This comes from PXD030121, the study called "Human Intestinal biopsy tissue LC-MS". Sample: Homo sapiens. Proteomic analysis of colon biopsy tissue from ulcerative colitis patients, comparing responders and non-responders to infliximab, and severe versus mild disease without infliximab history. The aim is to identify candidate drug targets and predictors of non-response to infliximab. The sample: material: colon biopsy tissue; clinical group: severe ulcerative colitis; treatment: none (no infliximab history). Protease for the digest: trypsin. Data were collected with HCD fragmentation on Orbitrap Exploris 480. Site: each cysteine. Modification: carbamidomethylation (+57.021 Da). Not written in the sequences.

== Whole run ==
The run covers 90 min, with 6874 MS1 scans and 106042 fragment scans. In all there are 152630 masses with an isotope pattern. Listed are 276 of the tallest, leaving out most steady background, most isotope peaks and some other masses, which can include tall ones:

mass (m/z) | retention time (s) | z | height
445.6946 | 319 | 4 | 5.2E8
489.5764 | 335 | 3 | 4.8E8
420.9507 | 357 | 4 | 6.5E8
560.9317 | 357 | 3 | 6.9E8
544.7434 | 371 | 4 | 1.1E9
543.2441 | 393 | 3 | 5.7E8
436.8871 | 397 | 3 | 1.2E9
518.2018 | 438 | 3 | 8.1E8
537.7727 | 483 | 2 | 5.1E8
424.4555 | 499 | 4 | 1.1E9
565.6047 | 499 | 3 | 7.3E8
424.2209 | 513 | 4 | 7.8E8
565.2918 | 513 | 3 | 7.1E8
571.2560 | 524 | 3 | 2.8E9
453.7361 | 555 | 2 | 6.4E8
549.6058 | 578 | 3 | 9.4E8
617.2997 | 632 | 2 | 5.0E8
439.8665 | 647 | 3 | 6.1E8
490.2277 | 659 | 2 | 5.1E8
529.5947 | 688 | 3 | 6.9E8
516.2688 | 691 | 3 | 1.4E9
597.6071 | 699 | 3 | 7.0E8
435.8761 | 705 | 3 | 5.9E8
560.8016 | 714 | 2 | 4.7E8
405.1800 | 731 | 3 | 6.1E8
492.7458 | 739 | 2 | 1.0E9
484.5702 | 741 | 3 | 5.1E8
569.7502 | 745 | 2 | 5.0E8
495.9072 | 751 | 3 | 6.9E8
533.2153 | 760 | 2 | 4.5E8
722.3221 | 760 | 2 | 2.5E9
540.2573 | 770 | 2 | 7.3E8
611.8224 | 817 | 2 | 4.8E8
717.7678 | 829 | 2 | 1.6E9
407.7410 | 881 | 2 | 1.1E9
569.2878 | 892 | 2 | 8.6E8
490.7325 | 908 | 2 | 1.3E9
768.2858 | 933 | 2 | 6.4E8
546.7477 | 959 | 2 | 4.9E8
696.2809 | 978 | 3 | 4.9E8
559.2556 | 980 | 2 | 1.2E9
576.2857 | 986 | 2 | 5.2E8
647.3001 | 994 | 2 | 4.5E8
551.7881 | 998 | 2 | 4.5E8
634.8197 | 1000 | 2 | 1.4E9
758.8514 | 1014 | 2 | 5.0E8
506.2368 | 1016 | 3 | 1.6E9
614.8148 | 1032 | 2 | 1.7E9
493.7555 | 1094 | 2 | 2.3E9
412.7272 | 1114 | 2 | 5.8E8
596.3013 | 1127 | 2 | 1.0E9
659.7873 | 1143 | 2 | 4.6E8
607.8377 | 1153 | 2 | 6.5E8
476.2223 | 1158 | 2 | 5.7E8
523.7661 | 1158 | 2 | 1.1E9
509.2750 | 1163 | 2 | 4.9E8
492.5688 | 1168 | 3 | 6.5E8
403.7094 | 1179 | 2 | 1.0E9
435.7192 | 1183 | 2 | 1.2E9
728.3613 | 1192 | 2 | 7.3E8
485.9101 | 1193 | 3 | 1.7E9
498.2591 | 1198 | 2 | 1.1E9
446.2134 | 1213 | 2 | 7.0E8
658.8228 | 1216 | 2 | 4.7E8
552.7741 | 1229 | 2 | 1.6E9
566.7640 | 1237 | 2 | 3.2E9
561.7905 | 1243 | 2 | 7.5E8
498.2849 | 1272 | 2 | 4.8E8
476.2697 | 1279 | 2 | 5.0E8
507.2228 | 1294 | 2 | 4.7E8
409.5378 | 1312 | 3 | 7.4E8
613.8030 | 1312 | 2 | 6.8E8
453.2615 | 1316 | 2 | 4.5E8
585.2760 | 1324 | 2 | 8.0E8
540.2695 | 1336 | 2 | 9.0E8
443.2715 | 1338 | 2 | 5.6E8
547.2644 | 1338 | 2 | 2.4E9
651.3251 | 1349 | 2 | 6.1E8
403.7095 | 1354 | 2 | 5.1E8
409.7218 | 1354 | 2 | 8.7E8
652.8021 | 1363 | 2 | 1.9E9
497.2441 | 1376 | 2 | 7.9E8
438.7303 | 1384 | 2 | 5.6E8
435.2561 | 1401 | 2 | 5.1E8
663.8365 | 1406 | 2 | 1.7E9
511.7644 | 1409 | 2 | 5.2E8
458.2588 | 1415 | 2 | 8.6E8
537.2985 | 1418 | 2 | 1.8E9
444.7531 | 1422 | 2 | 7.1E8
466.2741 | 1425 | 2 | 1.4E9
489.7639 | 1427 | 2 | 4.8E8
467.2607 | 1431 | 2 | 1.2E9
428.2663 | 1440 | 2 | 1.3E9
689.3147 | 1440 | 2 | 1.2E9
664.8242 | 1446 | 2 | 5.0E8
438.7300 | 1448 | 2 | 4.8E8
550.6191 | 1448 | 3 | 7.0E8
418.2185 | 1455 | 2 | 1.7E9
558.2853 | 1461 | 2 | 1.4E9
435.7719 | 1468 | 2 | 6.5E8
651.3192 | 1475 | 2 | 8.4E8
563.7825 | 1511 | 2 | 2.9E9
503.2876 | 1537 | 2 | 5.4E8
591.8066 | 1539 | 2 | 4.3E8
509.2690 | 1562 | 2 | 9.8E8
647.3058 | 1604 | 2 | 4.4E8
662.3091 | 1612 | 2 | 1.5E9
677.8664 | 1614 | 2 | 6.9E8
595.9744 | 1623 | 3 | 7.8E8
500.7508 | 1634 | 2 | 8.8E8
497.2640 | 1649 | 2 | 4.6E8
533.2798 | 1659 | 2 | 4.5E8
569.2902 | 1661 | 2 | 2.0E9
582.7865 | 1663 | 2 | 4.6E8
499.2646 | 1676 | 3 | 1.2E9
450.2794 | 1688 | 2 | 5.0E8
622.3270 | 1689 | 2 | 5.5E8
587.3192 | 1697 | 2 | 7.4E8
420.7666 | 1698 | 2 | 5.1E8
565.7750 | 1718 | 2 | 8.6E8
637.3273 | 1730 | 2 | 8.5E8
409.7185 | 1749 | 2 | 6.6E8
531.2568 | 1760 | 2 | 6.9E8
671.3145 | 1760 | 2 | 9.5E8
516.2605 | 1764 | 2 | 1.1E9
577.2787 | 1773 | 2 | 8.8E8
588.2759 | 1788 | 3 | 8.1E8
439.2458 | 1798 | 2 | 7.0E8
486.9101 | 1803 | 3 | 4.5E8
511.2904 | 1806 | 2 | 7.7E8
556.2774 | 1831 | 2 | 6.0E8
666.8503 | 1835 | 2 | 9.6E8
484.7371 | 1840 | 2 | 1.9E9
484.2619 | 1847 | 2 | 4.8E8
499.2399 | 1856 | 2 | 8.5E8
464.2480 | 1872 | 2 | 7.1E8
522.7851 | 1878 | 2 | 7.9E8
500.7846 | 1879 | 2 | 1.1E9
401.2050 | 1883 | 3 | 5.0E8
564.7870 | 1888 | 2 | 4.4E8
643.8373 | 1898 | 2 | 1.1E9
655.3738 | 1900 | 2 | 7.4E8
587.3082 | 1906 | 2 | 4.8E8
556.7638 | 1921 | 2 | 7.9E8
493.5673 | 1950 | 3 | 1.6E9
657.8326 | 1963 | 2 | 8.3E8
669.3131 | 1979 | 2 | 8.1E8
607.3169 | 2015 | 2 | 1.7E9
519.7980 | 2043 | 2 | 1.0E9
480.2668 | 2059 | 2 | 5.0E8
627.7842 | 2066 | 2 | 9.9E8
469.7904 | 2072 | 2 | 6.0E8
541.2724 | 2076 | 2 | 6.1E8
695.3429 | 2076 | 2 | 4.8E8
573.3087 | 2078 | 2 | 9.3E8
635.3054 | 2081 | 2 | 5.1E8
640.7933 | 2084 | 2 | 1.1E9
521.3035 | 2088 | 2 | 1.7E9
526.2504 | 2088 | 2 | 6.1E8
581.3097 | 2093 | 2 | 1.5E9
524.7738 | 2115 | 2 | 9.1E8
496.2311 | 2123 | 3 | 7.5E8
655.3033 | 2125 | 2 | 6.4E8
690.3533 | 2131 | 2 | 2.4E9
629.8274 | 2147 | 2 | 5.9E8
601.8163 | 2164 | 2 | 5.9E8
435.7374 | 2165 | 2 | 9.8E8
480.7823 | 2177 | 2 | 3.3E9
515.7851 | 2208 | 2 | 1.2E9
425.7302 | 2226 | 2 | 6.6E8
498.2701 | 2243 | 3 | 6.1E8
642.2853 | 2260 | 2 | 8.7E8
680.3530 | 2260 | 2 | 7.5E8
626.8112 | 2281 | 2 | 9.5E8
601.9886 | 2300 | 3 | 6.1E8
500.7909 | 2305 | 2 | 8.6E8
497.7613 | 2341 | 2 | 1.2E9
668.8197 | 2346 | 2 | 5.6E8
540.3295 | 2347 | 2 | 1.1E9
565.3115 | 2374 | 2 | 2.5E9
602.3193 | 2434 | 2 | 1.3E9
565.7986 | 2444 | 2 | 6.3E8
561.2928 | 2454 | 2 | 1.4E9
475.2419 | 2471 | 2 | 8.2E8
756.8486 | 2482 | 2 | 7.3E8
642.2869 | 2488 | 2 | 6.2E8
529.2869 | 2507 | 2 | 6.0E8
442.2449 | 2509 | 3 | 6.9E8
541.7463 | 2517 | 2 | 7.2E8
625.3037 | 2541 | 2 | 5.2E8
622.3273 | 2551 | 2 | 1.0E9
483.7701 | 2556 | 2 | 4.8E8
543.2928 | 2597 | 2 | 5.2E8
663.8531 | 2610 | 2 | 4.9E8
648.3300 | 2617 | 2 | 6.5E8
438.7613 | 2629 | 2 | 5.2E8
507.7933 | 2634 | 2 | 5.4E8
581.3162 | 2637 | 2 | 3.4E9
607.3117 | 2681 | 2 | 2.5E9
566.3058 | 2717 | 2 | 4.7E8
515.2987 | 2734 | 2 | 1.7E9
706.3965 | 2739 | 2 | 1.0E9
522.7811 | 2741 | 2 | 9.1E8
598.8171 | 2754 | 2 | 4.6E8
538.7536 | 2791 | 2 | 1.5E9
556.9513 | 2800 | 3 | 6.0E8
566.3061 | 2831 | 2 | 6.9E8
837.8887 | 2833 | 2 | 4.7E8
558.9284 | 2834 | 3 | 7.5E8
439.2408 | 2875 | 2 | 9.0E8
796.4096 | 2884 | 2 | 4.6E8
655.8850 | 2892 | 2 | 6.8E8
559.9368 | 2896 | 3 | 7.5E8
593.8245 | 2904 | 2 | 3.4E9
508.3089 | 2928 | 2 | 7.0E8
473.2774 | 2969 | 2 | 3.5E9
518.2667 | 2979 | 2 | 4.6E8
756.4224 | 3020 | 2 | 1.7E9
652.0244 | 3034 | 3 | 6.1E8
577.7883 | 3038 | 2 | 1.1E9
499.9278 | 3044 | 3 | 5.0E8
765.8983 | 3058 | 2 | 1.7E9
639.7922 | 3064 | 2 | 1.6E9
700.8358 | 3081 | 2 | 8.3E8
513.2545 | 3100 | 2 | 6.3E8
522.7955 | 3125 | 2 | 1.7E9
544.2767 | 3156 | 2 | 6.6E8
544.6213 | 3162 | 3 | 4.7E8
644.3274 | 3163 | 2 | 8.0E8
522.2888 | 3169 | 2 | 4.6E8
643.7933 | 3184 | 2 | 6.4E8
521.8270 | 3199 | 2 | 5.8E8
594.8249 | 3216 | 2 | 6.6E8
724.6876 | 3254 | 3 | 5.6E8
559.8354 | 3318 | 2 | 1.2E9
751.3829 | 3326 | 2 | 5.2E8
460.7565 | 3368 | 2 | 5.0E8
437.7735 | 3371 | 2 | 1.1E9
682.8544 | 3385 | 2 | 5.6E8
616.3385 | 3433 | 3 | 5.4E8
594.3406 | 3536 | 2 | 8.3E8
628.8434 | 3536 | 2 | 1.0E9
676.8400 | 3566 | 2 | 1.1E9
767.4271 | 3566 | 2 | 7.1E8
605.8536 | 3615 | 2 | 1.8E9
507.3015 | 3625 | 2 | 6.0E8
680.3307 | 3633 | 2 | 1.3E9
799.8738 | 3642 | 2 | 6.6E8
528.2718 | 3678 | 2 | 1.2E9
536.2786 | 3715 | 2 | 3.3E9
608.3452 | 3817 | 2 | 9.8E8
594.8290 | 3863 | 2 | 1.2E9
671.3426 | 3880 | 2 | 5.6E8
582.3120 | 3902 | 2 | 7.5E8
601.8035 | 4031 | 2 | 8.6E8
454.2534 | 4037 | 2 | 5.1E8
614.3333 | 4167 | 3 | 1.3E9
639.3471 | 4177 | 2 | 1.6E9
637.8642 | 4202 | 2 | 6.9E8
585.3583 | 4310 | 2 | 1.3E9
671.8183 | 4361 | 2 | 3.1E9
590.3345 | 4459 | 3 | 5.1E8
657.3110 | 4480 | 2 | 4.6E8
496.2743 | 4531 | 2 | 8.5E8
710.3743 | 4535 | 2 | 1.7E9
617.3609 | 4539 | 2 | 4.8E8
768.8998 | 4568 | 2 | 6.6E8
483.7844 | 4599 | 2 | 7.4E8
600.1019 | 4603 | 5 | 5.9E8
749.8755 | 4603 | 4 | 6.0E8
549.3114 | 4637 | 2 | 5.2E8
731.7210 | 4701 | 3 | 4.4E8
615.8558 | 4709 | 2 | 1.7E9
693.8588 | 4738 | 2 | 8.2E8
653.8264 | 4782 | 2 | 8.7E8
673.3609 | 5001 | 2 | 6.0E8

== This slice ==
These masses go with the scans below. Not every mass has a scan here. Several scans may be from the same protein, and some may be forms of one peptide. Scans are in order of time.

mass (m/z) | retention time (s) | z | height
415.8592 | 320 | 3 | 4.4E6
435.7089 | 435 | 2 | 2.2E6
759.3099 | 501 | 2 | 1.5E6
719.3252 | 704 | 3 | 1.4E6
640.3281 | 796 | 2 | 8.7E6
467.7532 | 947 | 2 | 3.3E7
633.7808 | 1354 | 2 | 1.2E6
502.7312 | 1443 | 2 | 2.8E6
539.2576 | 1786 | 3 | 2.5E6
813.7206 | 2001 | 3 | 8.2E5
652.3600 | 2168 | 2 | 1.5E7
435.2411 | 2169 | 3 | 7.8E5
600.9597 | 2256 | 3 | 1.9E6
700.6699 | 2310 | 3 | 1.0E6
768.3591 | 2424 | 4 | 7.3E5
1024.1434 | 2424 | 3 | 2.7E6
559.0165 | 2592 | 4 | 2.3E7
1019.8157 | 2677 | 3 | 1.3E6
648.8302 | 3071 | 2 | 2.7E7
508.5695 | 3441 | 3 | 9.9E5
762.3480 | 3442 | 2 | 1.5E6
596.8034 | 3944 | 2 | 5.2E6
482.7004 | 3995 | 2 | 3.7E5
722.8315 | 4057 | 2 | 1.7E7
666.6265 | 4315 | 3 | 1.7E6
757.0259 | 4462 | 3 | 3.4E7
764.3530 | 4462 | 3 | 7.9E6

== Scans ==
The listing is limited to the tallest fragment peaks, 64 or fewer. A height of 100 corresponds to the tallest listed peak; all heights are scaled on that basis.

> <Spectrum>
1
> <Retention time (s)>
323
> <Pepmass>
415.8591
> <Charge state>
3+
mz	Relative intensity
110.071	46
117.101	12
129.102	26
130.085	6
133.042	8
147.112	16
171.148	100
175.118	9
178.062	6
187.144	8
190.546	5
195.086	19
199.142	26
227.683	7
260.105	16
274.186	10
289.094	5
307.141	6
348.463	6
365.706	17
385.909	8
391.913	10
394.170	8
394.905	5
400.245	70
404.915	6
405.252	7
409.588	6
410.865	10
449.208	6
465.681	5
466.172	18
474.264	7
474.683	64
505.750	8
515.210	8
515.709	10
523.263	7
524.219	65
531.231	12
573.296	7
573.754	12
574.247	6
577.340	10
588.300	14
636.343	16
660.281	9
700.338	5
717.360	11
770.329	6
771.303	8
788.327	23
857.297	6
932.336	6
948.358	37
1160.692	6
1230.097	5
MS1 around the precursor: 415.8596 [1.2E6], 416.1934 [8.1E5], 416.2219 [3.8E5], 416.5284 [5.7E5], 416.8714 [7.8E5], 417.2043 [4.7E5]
Interpretation: VVVCQEHSCK
Assignment confidence: confident, 99%
Protein: IgGFc-binding protein (FCGBP, Q9Y6R7)
Ion assignments: immonium H 110.071; y1-H2O 129.102; y1-NH3 130.085; immonium C(cam) 133.042; y1 147.112; a2 171.148; b2 199.142; internal VC 260.105; internal CQ 289.094; y2 307.141; y3 394.170; y7-H2O(2+) 465.681; y7-NH3(2+) 466.172; y7(2+) 474.683; y8-H2O(2+) 515.210; y8-NH3(2+) 515.709; y8(2+) 524.219; y4 531.231; y9(2+) 573.754; y5 660.281; y6-H2O 770.329; y6-NH3 771.303; y6 788.327; y7 948.358

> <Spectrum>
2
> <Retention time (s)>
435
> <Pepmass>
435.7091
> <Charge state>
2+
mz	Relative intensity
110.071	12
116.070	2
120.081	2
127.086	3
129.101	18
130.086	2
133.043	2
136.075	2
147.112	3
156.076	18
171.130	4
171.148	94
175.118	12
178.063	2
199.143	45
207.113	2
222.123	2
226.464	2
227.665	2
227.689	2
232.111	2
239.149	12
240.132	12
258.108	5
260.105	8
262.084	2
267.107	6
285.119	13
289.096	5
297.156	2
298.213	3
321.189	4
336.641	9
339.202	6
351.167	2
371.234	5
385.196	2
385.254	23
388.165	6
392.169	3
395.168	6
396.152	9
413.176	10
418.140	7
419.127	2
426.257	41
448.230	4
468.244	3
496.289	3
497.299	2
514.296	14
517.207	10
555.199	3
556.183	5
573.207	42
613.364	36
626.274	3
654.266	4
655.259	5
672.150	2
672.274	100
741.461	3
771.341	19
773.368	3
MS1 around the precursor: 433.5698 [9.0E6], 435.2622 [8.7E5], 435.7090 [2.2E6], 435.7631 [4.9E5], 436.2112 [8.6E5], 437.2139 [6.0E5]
Against scan 1, this peptide measures about 375.15 Da lighter. Recurring here: that scan's b2. Moved by the same mass, divided by the ion's charge: scan 1's y4 to 156.076 (y1 here), y6 to 413.176 (y3 here), y7 to 573.207 (y4 here), y8(2+) to 336.641 (y5(2+) here).
Interpretation: VVVCQEH
Assignment confidence: confident, 99%
Protein: IgGFc-binding protein (FCGBP, Q9Y6R7)
Ion assignments: immonium H 110.071; immonium C(cam) 133.043; y1 156.076; a2 171.148; b2 199.143; internal VC-CO 232.111; internal QE 258.108; internal VC 260.105; y2-H2O 267.107; y2 285.119; internal CQ 289.096; b3 298.213; y5(2+) 336.641; internal VCQ 388.165; y3-H2O 395.168; y3-NH3 396.152; y3 413.176; internal CQE 418.140; internal VCQE 517.207; y4-H2O 555.199; y4-NH3 556.183; y4 573.207; y5-H2O 654.266; y5 672.274; y6 771.341

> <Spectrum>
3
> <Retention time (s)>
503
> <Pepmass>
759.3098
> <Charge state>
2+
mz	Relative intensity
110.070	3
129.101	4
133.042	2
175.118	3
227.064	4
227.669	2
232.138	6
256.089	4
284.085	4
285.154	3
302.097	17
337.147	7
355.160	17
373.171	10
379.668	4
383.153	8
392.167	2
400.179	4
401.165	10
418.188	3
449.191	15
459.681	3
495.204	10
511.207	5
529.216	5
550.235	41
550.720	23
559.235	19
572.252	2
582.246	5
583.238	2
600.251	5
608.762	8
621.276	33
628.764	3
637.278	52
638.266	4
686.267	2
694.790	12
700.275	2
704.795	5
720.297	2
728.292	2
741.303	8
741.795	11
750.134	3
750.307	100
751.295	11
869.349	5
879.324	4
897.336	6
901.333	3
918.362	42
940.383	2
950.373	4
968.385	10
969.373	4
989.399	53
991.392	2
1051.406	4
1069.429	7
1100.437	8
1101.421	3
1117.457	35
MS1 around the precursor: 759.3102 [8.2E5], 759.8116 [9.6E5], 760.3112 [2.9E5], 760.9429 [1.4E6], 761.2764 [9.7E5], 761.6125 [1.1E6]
Interpretation: EDGVQACHATGCGR
Assignment confidence: confident, 99%
Protein: IgGFc-binding protein (FCGBP, Q9Y6R7)
Ion assignments: immonium H 110.070; immonium C(cam) 133.042; y1 175.118; b2-H2O 227.064; y2 232.138; b3-H2O 284.085; internal GVQ 285.154; b3 302.097; a4 373.171; y7(2+) 379.668; b4-H2O 383.153; y3 392.167; internal DGVQ 400.179; b4 401.165; y4 449.191; y8(2+) 459.681; y9(2+) 495.204; b5-H2O 511.207; b5 529.216; y5 550.235; y10-NH3(2+) 550.720; y10(2+) 559.235; b6-H2O 582.246; b6-NH3 583.238; b6 600.251; y11(2+) 608.762; y6 621.276; y12-NH3(2+) 628.764; y12(2+) 637.278; y13-NH3(2+) 686.267; y13(2+) 694.790; y7-NH3 741.303; parent-H2O(2+) 750.307; a8 869.349; b8-H2O 879.324; b8 897.336; y8-NH3 901.333; y8 918.362; a9 940.383; b9-H2O 950.373; b9 968.385; y9 989.399; b10-H2O 1051.406; b10 1069.429; y10-NH3 1100.437; y10 1117.457

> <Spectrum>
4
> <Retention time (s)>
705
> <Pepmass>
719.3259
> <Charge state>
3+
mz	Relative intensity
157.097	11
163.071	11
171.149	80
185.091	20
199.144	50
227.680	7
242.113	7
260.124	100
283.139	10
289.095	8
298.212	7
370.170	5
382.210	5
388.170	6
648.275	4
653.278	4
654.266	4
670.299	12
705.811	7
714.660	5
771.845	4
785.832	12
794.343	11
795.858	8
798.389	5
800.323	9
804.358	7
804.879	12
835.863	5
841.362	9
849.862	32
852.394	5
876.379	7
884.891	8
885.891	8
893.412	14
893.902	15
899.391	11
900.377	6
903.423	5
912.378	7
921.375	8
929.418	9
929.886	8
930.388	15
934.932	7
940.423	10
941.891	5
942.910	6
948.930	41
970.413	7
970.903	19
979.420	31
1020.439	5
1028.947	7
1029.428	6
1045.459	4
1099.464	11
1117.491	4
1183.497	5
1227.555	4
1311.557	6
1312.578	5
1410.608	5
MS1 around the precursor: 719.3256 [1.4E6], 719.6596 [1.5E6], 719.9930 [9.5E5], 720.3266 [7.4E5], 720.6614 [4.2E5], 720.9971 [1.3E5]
Relative to scan 1, the neutral mass is about 910.40 Da heavier. Recurring here: that scan's b2. Moved by the same mass, divided by the ion's charge: that scan's y7(2+) to 929.886 (y16(2+) here), y8(2+) to 979.420 (y17(2+) here), y9(2+) to 1028.947 (y18(2+) here).
Interpretation: VVVCQEHSCKPGQVCQPSG
Assignment confidence: confident, 99%
Protein: IgGFc-binding protein (FCGBP, Q9Y6R7)
Ion assignments: internal PS-CO 157.097; y2 163.071; a2 171.149; internal PS 185.091; b2 199.144; y3-H2O 242.113; y3 260.124; internal PGQ 283.139; internal CQ 289.095; b3 298.212; y4-H2O 370.170; internal PGQV 382.210; y17(3+) 653.278; internal PGQVCQ 670.299; y14(2+) 785.832; b14(2+) 804.879; y15-NH3(2+) 841.362; y15(2+) 849.862; b7 852.394; b15-NH3(2+) 876.379; b15(2+) 884.891; y9-NH3 912.378; y16-NH3(2+) 921.375; y9 929.418; y16(2+) 929.886; y16(2+) isotope 930.388; b16-NH3(2+) 940.423; b16(2+) 948.930; y17-H2O(2+) 970.413; y17-NH3(2+) 970.903; y17(2+) 979.420; y18-NH3(2+) 1020.439; y18(2+) 1028.947; b9 1099.464; b10 1227.555

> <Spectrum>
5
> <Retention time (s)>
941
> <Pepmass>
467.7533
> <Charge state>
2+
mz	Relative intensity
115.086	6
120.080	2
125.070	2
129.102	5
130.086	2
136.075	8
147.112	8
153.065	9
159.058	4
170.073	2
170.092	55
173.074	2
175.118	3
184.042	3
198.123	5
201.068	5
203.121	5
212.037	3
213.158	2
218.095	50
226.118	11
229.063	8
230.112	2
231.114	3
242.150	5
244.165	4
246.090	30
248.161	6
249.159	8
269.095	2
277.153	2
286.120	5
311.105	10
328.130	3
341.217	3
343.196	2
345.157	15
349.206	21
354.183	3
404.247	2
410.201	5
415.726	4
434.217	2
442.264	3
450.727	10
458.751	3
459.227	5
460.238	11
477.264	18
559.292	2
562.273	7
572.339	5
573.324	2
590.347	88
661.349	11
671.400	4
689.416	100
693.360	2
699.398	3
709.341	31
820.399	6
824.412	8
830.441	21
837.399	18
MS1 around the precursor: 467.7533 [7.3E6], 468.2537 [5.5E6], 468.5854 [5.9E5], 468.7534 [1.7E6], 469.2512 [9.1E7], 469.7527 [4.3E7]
Interpretation: NMVLQTTK
Assignment confidence: confident, 99%
Protein: IgGFc-binding protein (FCGBP, Q9Y6R7)
Ion assignments: y1-H2O 129.102; y1-NH3 130.086; y1 147.112; internal MV-CO 203.121; internal VL 213.158; a2 218.095; b2-NH3 229.063; internal QT 230.112; internal MV 231.114; internal LQ 242.150; b2 246.090; y2 248.161; b3-NH3 328.130; internal VLQ 341.217; internal LQT 343.196; b3 345.157; y3 349.206; internal VLQT 442.264; parent-H2O(2+) 458.751; y4-NH3 460.238; y4 477.264; y5-H2O 572.339; y5-NH3 573.324; y5 590.347; y6-H2O 671.400; y6 689.416

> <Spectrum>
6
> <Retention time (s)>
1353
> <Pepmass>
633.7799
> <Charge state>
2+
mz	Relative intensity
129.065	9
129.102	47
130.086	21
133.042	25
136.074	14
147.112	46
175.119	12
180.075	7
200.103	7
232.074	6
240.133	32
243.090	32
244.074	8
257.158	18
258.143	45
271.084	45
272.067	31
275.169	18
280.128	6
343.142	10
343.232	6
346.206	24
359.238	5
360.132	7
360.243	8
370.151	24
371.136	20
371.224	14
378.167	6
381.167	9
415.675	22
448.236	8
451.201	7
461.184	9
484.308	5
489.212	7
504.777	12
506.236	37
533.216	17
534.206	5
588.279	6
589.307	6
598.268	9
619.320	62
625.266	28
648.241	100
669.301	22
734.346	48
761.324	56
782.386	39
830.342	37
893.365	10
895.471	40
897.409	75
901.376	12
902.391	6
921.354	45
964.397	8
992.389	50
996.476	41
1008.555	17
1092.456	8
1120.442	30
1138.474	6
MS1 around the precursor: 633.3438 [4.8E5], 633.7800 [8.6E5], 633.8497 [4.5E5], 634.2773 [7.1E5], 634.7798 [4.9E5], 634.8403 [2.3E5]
Interpretation: unidentified

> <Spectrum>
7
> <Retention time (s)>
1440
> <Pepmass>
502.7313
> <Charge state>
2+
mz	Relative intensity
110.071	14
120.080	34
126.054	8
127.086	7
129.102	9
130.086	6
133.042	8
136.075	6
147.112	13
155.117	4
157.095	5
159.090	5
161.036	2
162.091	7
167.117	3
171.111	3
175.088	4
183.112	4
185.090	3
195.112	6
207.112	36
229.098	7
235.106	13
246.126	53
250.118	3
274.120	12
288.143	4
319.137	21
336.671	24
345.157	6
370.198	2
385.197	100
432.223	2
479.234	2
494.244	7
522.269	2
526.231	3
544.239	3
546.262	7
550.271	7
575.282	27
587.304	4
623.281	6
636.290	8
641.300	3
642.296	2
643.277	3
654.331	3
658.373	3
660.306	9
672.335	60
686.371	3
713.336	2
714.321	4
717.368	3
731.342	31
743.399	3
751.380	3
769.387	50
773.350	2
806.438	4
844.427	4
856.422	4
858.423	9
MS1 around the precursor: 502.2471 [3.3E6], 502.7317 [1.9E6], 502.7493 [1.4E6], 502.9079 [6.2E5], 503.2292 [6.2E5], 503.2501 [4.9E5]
Interpretation: CLANGGIHY
Assignment confidence: confident, 99%
Protein: IgGFc-binding protein (FCGBP, Q9Y6R7)
Ion assignments: immonium H 110.071; a1 133.042; immonium Y 136.075; a2 246.126; b2 274.120; y2 319.137; b3 345.157; y3 432.223; y5 546.262; y6-NH3 643.277; y6 660.306; y7-NH3 714.321; y7 731.342; y8 844.427

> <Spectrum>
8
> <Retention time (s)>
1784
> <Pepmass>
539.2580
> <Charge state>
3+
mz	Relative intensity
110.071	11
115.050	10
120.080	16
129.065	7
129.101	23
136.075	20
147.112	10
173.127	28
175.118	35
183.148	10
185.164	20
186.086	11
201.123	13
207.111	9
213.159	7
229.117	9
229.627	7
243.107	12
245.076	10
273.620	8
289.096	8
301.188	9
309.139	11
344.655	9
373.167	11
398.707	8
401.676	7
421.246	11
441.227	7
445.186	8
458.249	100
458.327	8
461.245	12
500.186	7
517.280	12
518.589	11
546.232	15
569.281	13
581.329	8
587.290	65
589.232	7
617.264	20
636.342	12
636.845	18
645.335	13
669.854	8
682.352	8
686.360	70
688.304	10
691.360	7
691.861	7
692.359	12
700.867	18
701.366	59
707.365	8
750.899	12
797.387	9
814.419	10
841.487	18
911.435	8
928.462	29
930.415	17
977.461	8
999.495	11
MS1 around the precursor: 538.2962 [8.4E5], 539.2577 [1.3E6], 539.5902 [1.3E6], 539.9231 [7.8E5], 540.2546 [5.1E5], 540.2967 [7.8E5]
Interpretation: VSACQAAGGQVEPWR
Assignment confidence: confident, 99%
Protein: IgGFc-binding protein (FCGBP, Q9Y6R7)
Ion assignments: internal GG 115.050; internal AG 129.065; y1 175.118; internal GQ 186.086; internal VE-CO 201.123; internal VE 229.117; y3(2+) 229.627; internal GGQ 243.107; internal CQ 289.096; y6-H2O(2+) 398.707; y3-NH3 441.227; y3 458.249; b5 546.232; y4-H2O 569.281; y4 587.290; b6 617.264; y5 686.360; b7 688.304; y6-NH3 797.387; y6 814.419; y8-NH3 911.435; y8 928.462; b10 930.415; y9 999.495

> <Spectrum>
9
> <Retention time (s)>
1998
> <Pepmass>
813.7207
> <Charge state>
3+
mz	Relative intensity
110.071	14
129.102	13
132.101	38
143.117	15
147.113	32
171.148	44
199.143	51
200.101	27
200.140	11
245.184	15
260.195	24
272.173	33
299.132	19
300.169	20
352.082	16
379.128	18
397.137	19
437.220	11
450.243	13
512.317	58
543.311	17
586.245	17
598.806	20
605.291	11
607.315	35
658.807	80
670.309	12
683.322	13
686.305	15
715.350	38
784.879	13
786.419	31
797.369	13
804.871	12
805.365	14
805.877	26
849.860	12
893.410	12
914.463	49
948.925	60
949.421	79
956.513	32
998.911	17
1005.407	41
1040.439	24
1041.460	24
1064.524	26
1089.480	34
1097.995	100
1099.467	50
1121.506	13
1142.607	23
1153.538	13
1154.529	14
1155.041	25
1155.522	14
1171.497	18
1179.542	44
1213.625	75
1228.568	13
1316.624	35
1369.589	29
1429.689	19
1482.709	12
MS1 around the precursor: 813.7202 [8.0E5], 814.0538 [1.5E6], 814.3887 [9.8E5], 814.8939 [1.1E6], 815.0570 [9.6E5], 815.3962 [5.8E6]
Relative to scan 4, this peptide measures about 283.18 Da heavier. Recurring here: scan 4's b2, b9, b14(2+) and b16(2+). Shifted by that mass: scan 4's y3 to 543.311 (y6 here).
Interpretation: VVVCQEHSCKPGQVCQPSGGIL
Assignment confidence: probable, 90%
Protein: IgGFc-binding protein (FCGBP, Q9Y6R7)
Ion assignments: immonium H 110.071; y1 132.101; a2 171.148; b2 199.143; y2 245.184; internal PSGG 299.132; y6 543.311; b6 715.350; b14(2+) 804.871; b16(2+) 948.925; b16(2+) isotope 949.421; b20-NH3(2+) 1089.480; b20(2+) 1097.995; b9 1099.467; b21(2+) 1154.529; b21(2+) isotope 1155.041; y14-H2O 1482.709

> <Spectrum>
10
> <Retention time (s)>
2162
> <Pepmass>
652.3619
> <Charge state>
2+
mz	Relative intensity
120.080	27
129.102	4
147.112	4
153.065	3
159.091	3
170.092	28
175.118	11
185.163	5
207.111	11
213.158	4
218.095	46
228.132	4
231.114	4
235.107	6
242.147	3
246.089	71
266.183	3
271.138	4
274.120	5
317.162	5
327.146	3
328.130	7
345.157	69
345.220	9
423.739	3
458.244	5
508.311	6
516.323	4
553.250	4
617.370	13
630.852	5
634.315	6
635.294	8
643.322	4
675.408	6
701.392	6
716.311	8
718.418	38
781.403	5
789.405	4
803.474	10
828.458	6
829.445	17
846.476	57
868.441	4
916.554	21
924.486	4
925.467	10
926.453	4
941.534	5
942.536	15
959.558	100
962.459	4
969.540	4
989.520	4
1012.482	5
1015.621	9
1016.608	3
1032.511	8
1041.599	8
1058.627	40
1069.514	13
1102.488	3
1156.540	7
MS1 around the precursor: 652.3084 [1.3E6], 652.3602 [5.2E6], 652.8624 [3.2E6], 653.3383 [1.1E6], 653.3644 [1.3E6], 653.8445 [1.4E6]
Relative to scan 5, the neutral mass is about 369.22 Da heavier. The peaks in common include scan 5's b2 and b3. Moved by the same mass: scan 5's y1 to 516.323 (y4 here), y2 to 617.370 (y5 here), y3 to 718.418 (y6 here), y4 to 846.476 (y7 here), y5 to 959.558 (y8 here).
Interpretation: NMVLQTTK(carb)GLR
Assignment confidence: probable, 90%
Protein: IgGFc-binding protein (FCGBP, Q9Y6R7)
Ion assignments: y1 175.118; internal VL-CO 185.163; internal VL 213.158; a2 218.095; internal MV 231.114; internal LQ 242.147; b2 246.089; a3 317.162; b3-H2O 327.146; b3-NH3 328.130; b3 345.157; y3 345.220; y7(2+) 423.739; b4 458.244; y4 516.323; y5 617.370; y6-NH3 701.392; y6 718.418; y7-H2O 828.458; y7-NH3 829.445; y7 846.476; y8-NH3 942.536; y8 959.558; y9-NH3 1041.599; y9 1058.627

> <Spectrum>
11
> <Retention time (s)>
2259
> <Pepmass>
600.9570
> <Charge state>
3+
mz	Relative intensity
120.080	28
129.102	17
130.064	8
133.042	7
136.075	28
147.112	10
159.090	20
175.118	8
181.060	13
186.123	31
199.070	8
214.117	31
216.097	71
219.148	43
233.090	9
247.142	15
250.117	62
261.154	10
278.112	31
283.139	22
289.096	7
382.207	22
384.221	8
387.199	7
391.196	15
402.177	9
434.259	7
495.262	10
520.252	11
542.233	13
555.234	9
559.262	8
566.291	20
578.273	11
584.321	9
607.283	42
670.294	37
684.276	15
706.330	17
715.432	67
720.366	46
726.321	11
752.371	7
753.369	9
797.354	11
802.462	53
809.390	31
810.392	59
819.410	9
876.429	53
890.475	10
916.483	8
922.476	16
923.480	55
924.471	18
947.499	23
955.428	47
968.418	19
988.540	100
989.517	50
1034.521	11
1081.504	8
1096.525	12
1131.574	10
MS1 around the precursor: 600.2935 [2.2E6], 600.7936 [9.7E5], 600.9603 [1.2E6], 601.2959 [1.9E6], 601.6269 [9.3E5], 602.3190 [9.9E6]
Interpretation: PGQVCQPSGGILSCVNK
Assignment confidence: confident, 99%
Protein: IgGFc-binding protein (FCGBP, Q9Y6R7)
Ion assignments: y1-H2O 129.102; immonium C(cam) 133.042; y1 147.112; y2 261.154; b3 283.139; b4 382.207; y4 520.252; b5 542.233; y11(2+) 566.291; y5 607.283; b6 670.294; y6 720.366; y8 890.475; y9 947.499; b10 968.418; y10 1034.521; b11 1081.504; y11 1131.574

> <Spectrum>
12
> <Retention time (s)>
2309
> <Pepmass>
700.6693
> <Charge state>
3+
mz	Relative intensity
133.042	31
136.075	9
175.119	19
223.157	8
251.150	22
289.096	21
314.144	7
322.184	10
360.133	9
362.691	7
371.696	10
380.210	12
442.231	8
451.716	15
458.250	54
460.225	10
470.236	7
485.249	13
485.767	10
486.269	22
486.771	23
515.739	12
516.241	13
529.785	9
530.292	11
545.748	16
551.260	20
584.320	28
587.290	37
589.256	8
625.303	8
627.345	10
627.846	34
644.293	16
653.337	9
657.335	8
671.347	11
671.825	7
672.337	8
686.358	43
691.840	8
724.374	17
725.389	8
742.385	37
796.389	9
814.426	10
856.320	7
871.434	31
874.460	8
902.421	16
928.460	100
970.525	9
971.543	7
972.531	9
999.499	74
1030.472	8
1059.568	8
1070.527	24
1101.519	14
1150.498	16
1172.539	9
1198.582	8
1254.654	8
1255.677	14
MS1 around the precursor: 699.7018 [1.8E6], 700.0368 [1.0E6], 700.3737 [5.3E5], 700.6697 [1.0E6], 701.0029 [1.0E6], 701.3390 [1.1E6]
Compared with scan 8, this peptide measures about 484.23 Da heavier. Shared peaks include that scan's y1, y3, y4, y5, y6, y8 and y9. Moved by the same mass: scan 8's b5 to 1030.472 (b9 here), b6 to 1101.519 (b10 here), b7 to 1172.539 (b11 here).
Interpretation: IHAYVSACQAAGGQVEPWR
Assignment confidence: confident, 99%
Protein: IgGFc-binding protein (FCGBP, Q9Y6R7)
Ion assignments: immonium C(cam) 133.042; immonium Y 136.075; y1 175.119; a2 223.157; b2 251.150; internal CQ 289.096; internal AGGQ 314.144; b3 322.184; internal ACQ 360.133; b7-H2O(2+) 362.691; b7(2+) 371.696; b8(2+) 451.716; y3 458.250; b4 485.249; b9(2+) 515.739; b9(2+) isotope 516.241; b10(2+) 551.260; b5 584.320; y4 587.290; b6-H2O 653.337; b6 671.347; y5 686.358; b7-H2O 724.374; b7 742.385; y6 814.426; y7 871.434; b8 902.421; y8 928.460; y9 999.499; b9 1030.472; y10 1070.527; b10 1101.519; b11 1172.539; y11 1198.582

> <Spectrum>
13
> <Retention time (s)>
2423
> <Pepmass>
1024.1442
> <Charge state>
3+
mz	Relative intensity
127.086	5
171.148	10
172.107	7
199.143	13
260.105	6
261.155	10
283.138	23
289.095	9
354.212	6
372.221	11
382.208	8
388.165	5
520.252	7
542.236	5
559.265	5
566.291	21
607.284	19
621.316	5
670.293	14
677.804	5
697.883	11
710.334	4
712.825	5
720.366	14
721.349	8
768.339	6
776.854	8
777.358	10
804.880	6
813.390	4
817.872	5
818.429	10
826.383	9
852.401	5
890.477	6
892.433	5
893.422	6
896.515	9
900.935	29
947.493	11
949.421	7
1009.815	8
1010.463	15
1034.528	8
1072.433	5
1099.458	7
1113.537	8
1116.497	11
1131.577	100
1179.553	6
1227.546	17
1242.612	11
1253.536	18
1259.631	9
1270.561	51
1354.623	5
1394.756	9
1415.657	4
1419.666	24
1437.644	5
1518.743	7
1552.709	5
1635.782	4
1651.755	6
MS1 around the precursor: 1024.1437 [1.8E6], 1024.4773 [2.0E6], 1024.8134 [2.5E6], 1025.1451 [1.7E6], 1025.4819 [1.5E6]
Relative to scan 4, the neutral mass is about 914.45 Da heavier. The peaks in common include that scan's b2, b7 and b9.
Interpretation: VVVCQEHSCK(carb)PGQVCQPSGGILSCVNK
Assignment confidence: probable, 90%
Protein: IgGFc-binding protein (FCGBP, Q9Y6R7)
Ion assignments: a2 171.148; b2 199.143; internal VC 260.105; y2 261.155; internal PGQ 283.138; internal CQ 289.095; internal PGQV 382.208; internal VCQ 388.165; y4 520.252; internal PGQVC 542.236; y11(2+) 566.291; y5 607.284; y12-H2O(2+) 621.316; internal PGQVCQ 670.293; y13(2+) 710.334; b12(2+) 712.825; y6 720.366; b13-NH3(2+) 768.339; b13(2+) 776.854; b13(2+) isotope 777.358; b14-NH3(2+) 817.872; b14(2+) 826.383; b7 852.401; y8 890.477; y17-NH3(2+) 892.433; y17(2+) 900.935; y9 947.493; y10 1034.528; b9 1099.458; y11 1131.577; y12-NH3 1242.612; b10-NH3 1253.536; y12 1259.631; b10 1270.561; y13 1419.666; y14 1518.743; b13 1552.709; b14 1651.755

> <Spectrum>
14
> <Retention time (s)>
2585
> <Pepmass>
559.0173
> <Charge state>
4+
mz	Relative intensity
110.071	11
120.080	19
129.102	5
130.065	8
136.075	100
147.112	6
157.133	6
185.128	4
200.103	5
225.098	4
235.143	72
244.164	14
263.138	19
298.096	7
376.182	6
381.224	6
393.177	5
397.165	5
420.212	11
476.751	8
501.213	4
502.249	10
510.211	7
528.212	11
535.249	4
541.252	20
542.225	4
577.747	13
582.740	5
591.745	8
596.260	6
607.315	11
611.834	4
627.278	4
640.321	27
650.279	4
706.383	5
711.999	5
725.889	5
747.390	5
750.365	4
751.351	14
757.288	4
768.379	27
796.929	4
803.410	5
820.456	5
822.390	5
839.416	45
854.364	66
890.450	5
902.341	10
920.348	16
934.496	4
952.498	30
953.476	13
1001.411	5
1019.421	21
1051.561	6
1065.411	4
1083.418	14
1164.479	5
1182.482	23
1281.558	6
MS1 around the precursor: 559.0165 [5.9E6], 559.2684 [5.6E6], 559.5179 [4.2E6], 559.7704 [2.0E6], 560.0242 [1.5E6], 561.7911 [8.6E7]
Interpretation: VYDLHGSCSYVLAQVCHPK
Assignment confidence: confident, 99%
Protein: IgGFc-binding protein (FCGBP, Q9Y6R7)
Ion assignments: immonium H 110.071; y1-H2O 129.102; immonium Y 136.075; y1 147.112; internal LA-CO 157.133; internal LA 185.128; internal AQ 200.103; a2 235.143; y2 244.164; b2 263.138; internal CH 298.096; y6-NH3(2+) 376.182; y3 381.224; internal VCH 397.165; y7(2+) 420.212; y8(2+) 476.751; b9-H2O(2+) 501.213; b9(2+) 510.211; y4 541.252; b10-H2O(2+) 582.740; b10(2+) 591.745; y5 640.321; y18(3+) 711.999; y6-NH3 751.351; y6 768.379; y7-NH3 822.390; y7 839.416; y8 952.498; b9-H2O 1001.411; b9 1019.421; y9 1051.561; b10-H2O 1164.479; b10 1182.482; b11 1281.558

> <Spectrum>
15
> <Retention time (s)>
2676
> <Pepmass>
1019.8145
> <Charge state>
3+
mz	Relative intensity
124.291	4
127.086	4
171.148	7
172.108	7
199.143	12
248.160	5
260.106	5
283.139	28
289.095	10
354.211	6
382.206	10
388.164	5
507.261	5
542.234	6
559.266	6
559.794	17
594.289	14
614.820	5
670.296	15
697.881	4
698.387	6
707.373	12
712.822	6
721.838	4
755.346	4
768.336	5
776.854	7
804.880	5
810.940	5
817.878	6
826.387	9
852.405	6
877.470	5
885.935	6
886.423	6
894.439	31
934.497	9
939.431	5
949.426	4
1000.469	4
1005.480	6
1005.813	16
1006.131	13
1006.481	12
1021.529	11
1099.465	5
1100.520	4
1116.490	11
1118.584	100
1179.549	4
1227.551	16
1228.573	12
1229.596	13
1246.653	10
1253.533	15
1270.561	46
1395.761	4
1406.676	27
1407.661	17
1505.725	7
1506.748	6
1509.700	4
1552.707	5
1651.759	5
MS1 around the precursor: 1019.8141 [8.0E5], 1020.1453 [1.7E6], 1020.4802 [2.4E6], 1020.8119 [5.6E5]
Against scan 4, this peptide measures about 901.47 Da heavier. Recurring here: scan 4's b2, b7 and b9.
Interpretation: VVVCQEHSCK(carb)PGQVCQPSGGILSCVTK
Assignment confidence: probable, 90%
Protein: IgGFc-binding protein (FCGBP, Q9Y6R7)
Ion assignments: a2 171.148; b2 199.143; y2 248.160; internal VC 260.106; internal PGQ 283.139; internal CQ 289.095; internal PGQV 382.206; internal VCQ 388.164; y4 507.261; internal PGQVC 542.234; y11(2+) 559.794; y5 594.289; y12-H2O(2+) 614.820; internal PGQVCQ 670.296; y6 707.373; b12(2+) 712.822; b13-NH3(2+) 768.336; b13(2+) 776.854; b14-NH3(2+) 817.878; b14(2+) 826.387; b7 852.405; y8 877.470; y17-NH3(2+) 885.935; y17(2+) 894.439; y9 934.497; b8 939.431; y10 1021.529; b9 1099.465; y11 1118.584; y12 1246.653; b10-NH3 1253.533; b10 1270.561; y13 1406.676; y14 1505.725; b13 1552.707; b14 1651.759

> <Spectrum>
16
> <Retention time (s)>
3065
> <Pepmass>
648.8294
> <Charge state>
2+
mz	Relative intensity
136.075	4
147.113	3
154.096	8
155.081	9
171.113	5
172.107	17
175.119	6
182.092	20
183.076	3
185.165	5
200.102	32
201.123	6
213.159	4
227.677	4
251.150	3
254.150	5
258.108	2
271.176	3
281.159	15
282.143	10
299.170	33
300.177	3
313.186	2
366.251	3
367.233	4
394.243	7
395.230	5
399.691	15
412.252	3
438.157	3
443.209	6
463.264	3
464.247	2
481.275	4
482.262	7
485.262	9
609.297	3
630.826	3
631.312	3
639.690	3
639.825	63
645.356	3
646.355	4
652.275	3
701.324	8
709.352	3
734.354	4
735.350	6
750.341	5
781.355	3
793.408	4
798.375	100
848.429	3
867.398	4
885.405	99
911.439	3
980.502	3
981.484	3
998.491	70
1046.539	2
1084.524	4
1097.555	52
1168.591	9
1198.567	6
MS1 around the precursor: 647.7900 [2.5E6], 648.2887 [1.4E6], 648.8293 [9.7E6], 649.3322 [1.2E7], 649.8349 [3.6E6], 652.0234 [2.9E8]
Interpretation: QAVLSPSEYFR
Assignment confidence: confident, 99%
Protein: IgGFc-binding protein (FCGBP, Q9Y6R7)
Ion assignments: immonium Y 136.075; internal AV 171.113; a2 172.107; y1 175.119; b2-H2O 182.092; b2-NH3 183.076; internal VL-CO 185.165; b2 200.102; internal LS 201.123; internal VL 213.159; a3 271.176; b3-H2O 281.159; b3-NH3 282.143; b3 299.170; b4-H2O 394.243; b4-NH3 395.230; y6(2+) 399.691; b4 412.252; y7(2+) 443.209; b5-H2O 481.275; b5-NH3 482.262; parent-H2O(2+) 639.825; y5 701.324; y6-NH3 781.355; y6 798.375; y7-H2O 867.398; y7 885.405; y8 998.491; y9 1097.555; y10 1168.591

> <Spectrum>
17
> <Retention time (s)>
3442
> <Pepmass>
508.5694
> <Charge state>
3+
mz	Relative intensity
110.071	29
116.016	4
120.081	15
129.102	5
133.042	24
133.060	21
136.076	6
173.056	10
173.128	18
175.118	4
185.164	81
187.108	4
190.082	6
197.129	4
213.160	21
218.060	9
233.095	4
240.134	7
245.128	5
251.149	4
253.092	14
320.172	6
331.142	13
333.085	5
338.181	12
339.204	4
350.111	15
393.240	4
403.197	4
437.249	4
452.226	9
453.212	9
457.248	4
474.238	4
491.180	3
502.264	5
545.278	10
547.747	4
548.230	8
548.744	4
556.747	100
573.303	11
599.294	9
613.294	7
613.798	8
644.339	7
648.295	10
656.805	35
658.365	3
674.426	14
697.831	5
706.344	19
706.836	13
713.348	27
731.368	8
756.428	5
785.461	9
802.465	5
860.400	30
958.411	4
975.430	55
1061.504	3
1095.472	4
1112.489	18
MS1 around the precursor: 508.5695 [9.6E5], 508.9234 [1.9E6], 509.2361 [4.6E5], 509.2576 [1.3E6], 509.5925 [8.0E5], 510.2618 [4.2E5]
Interpretation: VPAAYAASLCGLCGN
Assignment confidence: confident, 99%
Protein: IgGFc-binding protein (FCGBP, Q9Y6R7)
Ion assignments: immonium C(cam) 133.042; y1 133.060; immonium Y 136.076; y2-NH3 173.056; y2 190.082; b2 197.129; y3-NH3 333.085; b4 339.204; y3 350.111; b5 502.264; b6 573.303; b7 644.339; b8 731.368; b11 1061.504

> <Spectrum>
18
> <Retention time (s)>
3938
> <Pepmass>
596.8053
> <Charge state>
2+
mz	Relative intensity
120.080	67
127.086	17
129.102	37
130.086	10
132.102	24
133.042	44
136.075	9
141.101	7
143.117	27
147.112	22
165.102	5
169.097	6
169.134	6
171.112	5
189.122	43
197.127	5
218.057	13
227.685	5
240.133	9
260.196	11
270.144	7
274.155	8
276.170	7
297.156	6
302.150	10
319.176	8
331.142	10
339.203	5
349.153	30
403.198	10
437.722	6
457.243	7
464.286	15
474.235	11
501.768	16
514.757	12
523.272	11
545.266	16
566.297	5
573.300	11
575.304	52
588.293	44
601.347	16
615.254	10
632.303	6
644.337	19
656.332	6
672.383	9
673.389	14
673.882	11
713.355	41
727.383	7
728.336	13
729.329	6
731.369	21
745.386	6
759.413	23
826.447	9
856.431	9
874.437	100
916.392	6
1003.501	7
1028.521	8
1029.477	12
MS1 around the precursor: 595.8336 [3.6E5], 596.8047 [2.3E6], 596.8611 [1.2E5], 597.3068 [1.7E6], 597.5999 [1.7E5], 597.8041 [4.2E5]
Relative to scan 17, this peptide measures about 331.09 Da lighter. Shared peaks include scan 17's b2, b4, b6, b7 and b8.
Interpretation: VPAAYAASLCGL
Assignment confidence: confident, 99%
Protein: IgGFc-binding protein (FCGBP, Q9Y6R7)
Ion assignments: y1 132.102; immonium C(cam) 133.042; immonium Y 136.075; a2 169.134; y2-H2O 171.112; y2 189.122; b2 197.127; internal PAA 240.133; y3-H2O 331.142; b4 339.203; y3 349.153; internal PAAY 403.198; internal PAAYA 474.235; internal PAAYAA 545.266; b6 573.300; parent-NH3(2+) 588.293; b7 644.337; b8-H2O 713.355; b8 731.369; b9-H2O 826.447

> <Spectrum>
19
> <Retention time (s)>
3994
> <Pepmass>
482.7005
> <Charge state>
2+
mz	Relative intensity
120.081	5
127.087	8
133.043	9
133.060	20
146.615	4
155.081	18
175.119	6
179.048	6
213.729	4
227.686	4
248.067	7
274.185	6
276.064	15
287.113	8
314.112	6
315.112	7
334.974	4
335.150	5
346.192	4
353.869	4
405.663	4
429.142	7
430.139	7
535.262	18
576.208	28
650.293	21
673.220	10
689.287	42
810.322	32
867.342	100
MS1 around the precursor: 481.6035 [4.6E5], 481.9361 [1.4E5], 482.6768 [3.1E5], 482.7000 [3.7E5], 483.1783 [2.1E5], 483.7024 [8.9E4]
Interpretation: PGCDSLCR
Assignment confidence: confident, 99%
Protein: IgGFc-binding protein (FCGBP, Q9Y6R7)
Ion assignments: a2 127.087; immonium C(cam) 133.043; b2 155.081; y1 175.119; internal CD 276.064; a3 287.113; b3 315.112; y2 335.150; y6(2+) 405.663; b4 430.139; y4 535.262; y5 650.293; y6 810.322; y7 867.342

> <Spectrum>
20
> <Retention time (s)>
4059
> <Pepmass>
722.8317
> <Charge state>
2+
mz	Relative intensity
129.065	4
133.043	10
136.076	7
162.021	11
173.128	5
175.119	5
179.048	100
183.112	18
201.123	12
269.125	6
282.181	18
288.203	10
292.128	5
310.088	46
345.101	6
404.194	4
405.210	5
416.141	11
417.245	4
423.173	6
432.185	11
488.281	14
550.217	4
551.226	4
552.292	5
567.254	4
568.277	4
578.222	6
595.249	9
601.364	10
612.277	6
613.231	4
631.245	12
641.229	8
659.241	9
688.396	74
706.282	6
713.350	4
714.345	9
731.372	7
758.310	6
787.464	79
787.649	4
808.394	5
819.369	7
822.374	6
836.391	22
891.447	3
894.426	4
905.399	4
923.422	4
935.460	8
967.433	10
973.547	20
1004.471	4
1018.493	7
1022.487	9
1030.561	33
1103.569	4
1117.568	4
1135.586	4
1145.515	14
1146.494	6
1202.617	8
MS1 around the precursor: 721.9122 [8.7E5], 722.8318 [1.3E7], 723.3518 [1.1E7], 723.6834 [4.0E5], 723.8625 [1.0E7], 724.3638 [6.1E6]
Interpretation: VTVPGNYYQLMC
Assignment confidence: confident, 99%
Protein: IgGFc-binding protein (FCGBP, Q9Y6R7)
Ion assignments: immonium C(cam) 133.043; immonium Y 136.076; a2 173.128; y1 179.048; b2-H2O 183.112; b2 201.123; internal PGN 269.125; b3-H2O 282.181; y2 310.088; internal YQL 405.210; y3 423.173; internal PGNY 432.185; y4 551.226; internal YYQL 568.277; internal PGNYY 595.249; b7-H2O 713.350; b7-NH3 714.345; b7 731.372; b8 894.426; b9-H2O 1004.471; b9 1022.487; b10-H2O 1117.568; b10 1135.586

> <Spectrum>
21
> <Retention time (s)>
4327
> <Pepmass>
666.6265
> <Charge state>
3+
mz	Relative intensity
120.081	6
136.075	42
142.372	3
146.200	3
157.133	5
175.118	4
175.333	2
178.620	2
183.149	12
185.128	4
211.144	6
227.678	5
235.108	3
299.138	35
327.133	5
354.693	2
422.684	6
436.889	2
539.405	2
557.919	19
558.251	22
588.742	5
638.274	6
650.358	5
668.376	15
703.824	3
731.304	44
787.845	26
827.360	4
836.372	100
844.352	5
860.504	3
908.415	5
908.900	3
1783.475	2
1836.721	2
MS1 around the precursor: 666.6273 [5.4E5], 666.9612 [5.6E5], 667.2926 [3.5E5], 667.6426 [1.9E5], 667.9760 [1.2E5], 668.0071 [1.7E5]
Interpretation: no confident match

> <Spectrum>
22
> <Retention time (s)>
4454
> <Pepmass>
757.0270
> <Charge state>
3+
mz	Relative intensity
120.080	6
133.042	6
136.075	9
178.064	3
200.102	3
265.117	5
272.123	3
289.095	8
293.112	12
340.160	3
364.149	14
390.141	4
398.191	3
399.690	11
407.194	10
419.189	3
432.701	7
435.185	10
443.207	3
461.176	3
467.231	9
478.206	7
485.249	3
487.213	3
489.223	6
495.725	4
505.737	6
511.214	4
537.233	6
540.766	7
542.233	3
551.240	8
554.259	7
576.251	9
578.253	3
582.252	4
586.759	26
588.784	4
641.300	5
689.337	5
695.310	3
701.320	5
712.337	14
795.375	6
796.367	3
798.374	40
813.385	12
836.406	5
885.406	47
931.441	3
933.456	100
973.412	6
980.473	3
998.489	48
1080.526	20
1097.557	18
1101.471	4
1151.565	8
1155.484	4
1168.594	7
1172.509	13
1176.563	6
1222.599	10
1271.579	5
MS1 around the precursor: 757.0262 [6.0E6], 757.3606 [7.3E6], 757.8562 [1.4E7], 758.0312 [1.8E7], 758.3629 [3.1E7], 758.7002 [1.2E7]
Against scan 16, the neutral mass is about 972.41 Da heavier. Shared peaks include scan 16's y5, y6, y6(2+), y7, y7(2+), y8, y9 and y10. Shifted by that mass: that scan's b2 to 1172.509 (b11 here), b3 to 1271.579 (b12 here).
Interpretation: NPQGPFATCQAVLSPSEYFR
Assignment confidence: probable, 95%
Protein: IgGFc-binding protein (FCGBP, Q9Y6R7)
Ion assignments: immonium F 120.080; immonium C(cam) 133.042; immonium Y 136.075; internal QA 200.102; internal EY-CO 265.117; internal SPS 272.123; internal CQ 289.095; internal EY 293.112; b3 340.160; internal TCQ 390.141; y6(2+) 399.690; y7(2+) 443.207; internal ATCQ 461.176; y3 485.249; y9-NH3(2+) 540.766; b6 641.300; b7-NH3 695.310; y5 701.320; b7 712.337; b8-H2O 795.375; y6 798.374; b8 813.385; y7 885.406; b9 973.412; y8-H2O 980.473; y8 998.489; y9-NH3 1080.526; y9 1097.557; b10 1101.471; y10-NH3 1151.565; b11-NH3 1155.484; y10 1168.594; b11 1172.509; b12 1271.579

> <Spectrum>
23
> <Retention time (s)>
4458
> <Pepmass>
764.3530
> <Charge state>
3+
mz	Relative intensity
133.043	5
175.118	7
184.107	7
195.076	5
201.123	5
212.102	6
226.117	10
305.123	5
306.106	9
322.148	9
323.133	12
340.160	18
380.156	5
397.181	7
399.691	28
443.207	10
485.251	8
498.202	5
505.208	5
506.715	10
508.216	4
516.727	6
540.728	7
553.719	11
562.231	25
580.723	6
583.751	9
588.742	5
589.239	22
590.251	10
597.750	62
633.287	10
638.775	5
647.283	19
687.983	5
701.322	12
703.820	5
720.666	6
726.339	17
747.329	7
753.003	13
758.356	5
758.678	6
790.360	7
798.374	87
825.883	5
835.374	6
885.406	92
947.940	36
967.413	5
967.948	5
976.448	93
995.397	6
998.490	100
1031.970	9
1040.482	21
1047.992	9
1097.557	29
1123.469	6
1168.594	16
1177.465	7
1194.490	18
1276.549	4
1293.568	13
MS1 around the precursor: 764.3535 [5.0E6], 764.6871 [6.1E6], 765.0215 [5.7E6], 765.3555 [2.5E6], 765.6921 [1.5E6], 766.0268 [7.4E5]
Interpretation: unidentified

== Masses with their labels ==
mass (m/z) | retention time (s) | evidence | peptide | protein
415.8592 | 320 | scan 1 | VVVCQEHSCK | FCGBP
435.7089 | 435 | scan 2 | VVVCQEH | FCGBP
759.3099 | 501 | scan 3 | EDGVQACHATGCGR | FCGBP
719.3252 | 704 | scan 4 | VVVCQEHSCKPGQVCQPSG | FCGBP
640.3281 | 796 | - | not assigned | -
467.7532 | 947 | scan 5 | NMVLQTTK | FCGBP
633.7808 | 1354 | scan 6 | not assigned | -
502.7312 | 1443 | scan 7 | CLANGGIHY | FCGBP
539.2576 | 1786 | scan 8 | VSACQAAGGQVEPWR | FCGBP
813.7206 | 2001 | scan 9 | VVVCQEHSCKPGQVCQPSGGIL | FCGBP
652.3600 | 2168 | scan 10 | NMVLQTTK(carb)GLR | FCGBP
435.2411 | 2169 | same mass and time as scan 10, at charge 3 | NMVLQTTK(carb)GLR | FCGBP
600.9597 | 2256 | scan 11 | PGQVCQPSGGILSCVNK | FCGBP
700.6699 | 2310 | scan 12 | IHAYVSACQAAGGQVEPWR | FCGBP
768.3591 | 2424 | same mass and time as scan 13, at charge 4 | VVVCQEHSCK(carb)PGQVCQPSGGILSCVNK | FCGBP
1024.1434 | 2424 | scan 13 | VVVCQEHSCK(carb)PGQVCQPSGGILSCVNK | FCGBP
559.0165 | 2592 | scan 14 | VYDLHGSCSYVLAQVCHPK | FCGBP
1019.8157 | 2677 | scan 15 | VVVCQEHSCK(carb)PGQVCQPSGGILSCVTK | FCGBP
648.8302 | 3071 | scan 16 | QAVLSPSEYFR | FCGBP
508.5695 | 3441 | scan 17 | VPAAYAASLCGLCGN | FCGBP
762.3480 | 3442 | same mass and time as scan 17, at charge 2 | VPAAYAASLCGLCGN | FCGBP
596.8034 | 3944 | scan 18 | VPAAYAASLCGL | FCGBP
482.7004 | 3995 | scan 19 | PGCDSLCR | FCGBP
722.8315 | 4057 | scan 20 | VTVPGNYYQLMC | FCGBP
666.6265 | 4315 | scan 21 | not assigned | -
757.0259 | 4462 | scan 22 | NPQGPFATCQAVLSPSEYFR | FCGBP
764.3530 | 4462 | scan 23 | not assigned | -

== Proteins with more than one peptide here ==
- Scans 1, 2, 3, 4, 5, 7, 8, 9, 10, 11, 12, 13, 14, 15, 16, 17, 18, 19, 20 and 22: 20 peptides of IgGFc-binding protein (FCGBP, Q9Y6R7). These scans cover residues 2409-2416, 2577-2588, 2706-2724, 2817-2843, 4018-4044, 4601-4615, 4842-4864, 4871-4889, 4951-4961 and 5055-5074 of its 5405 residues.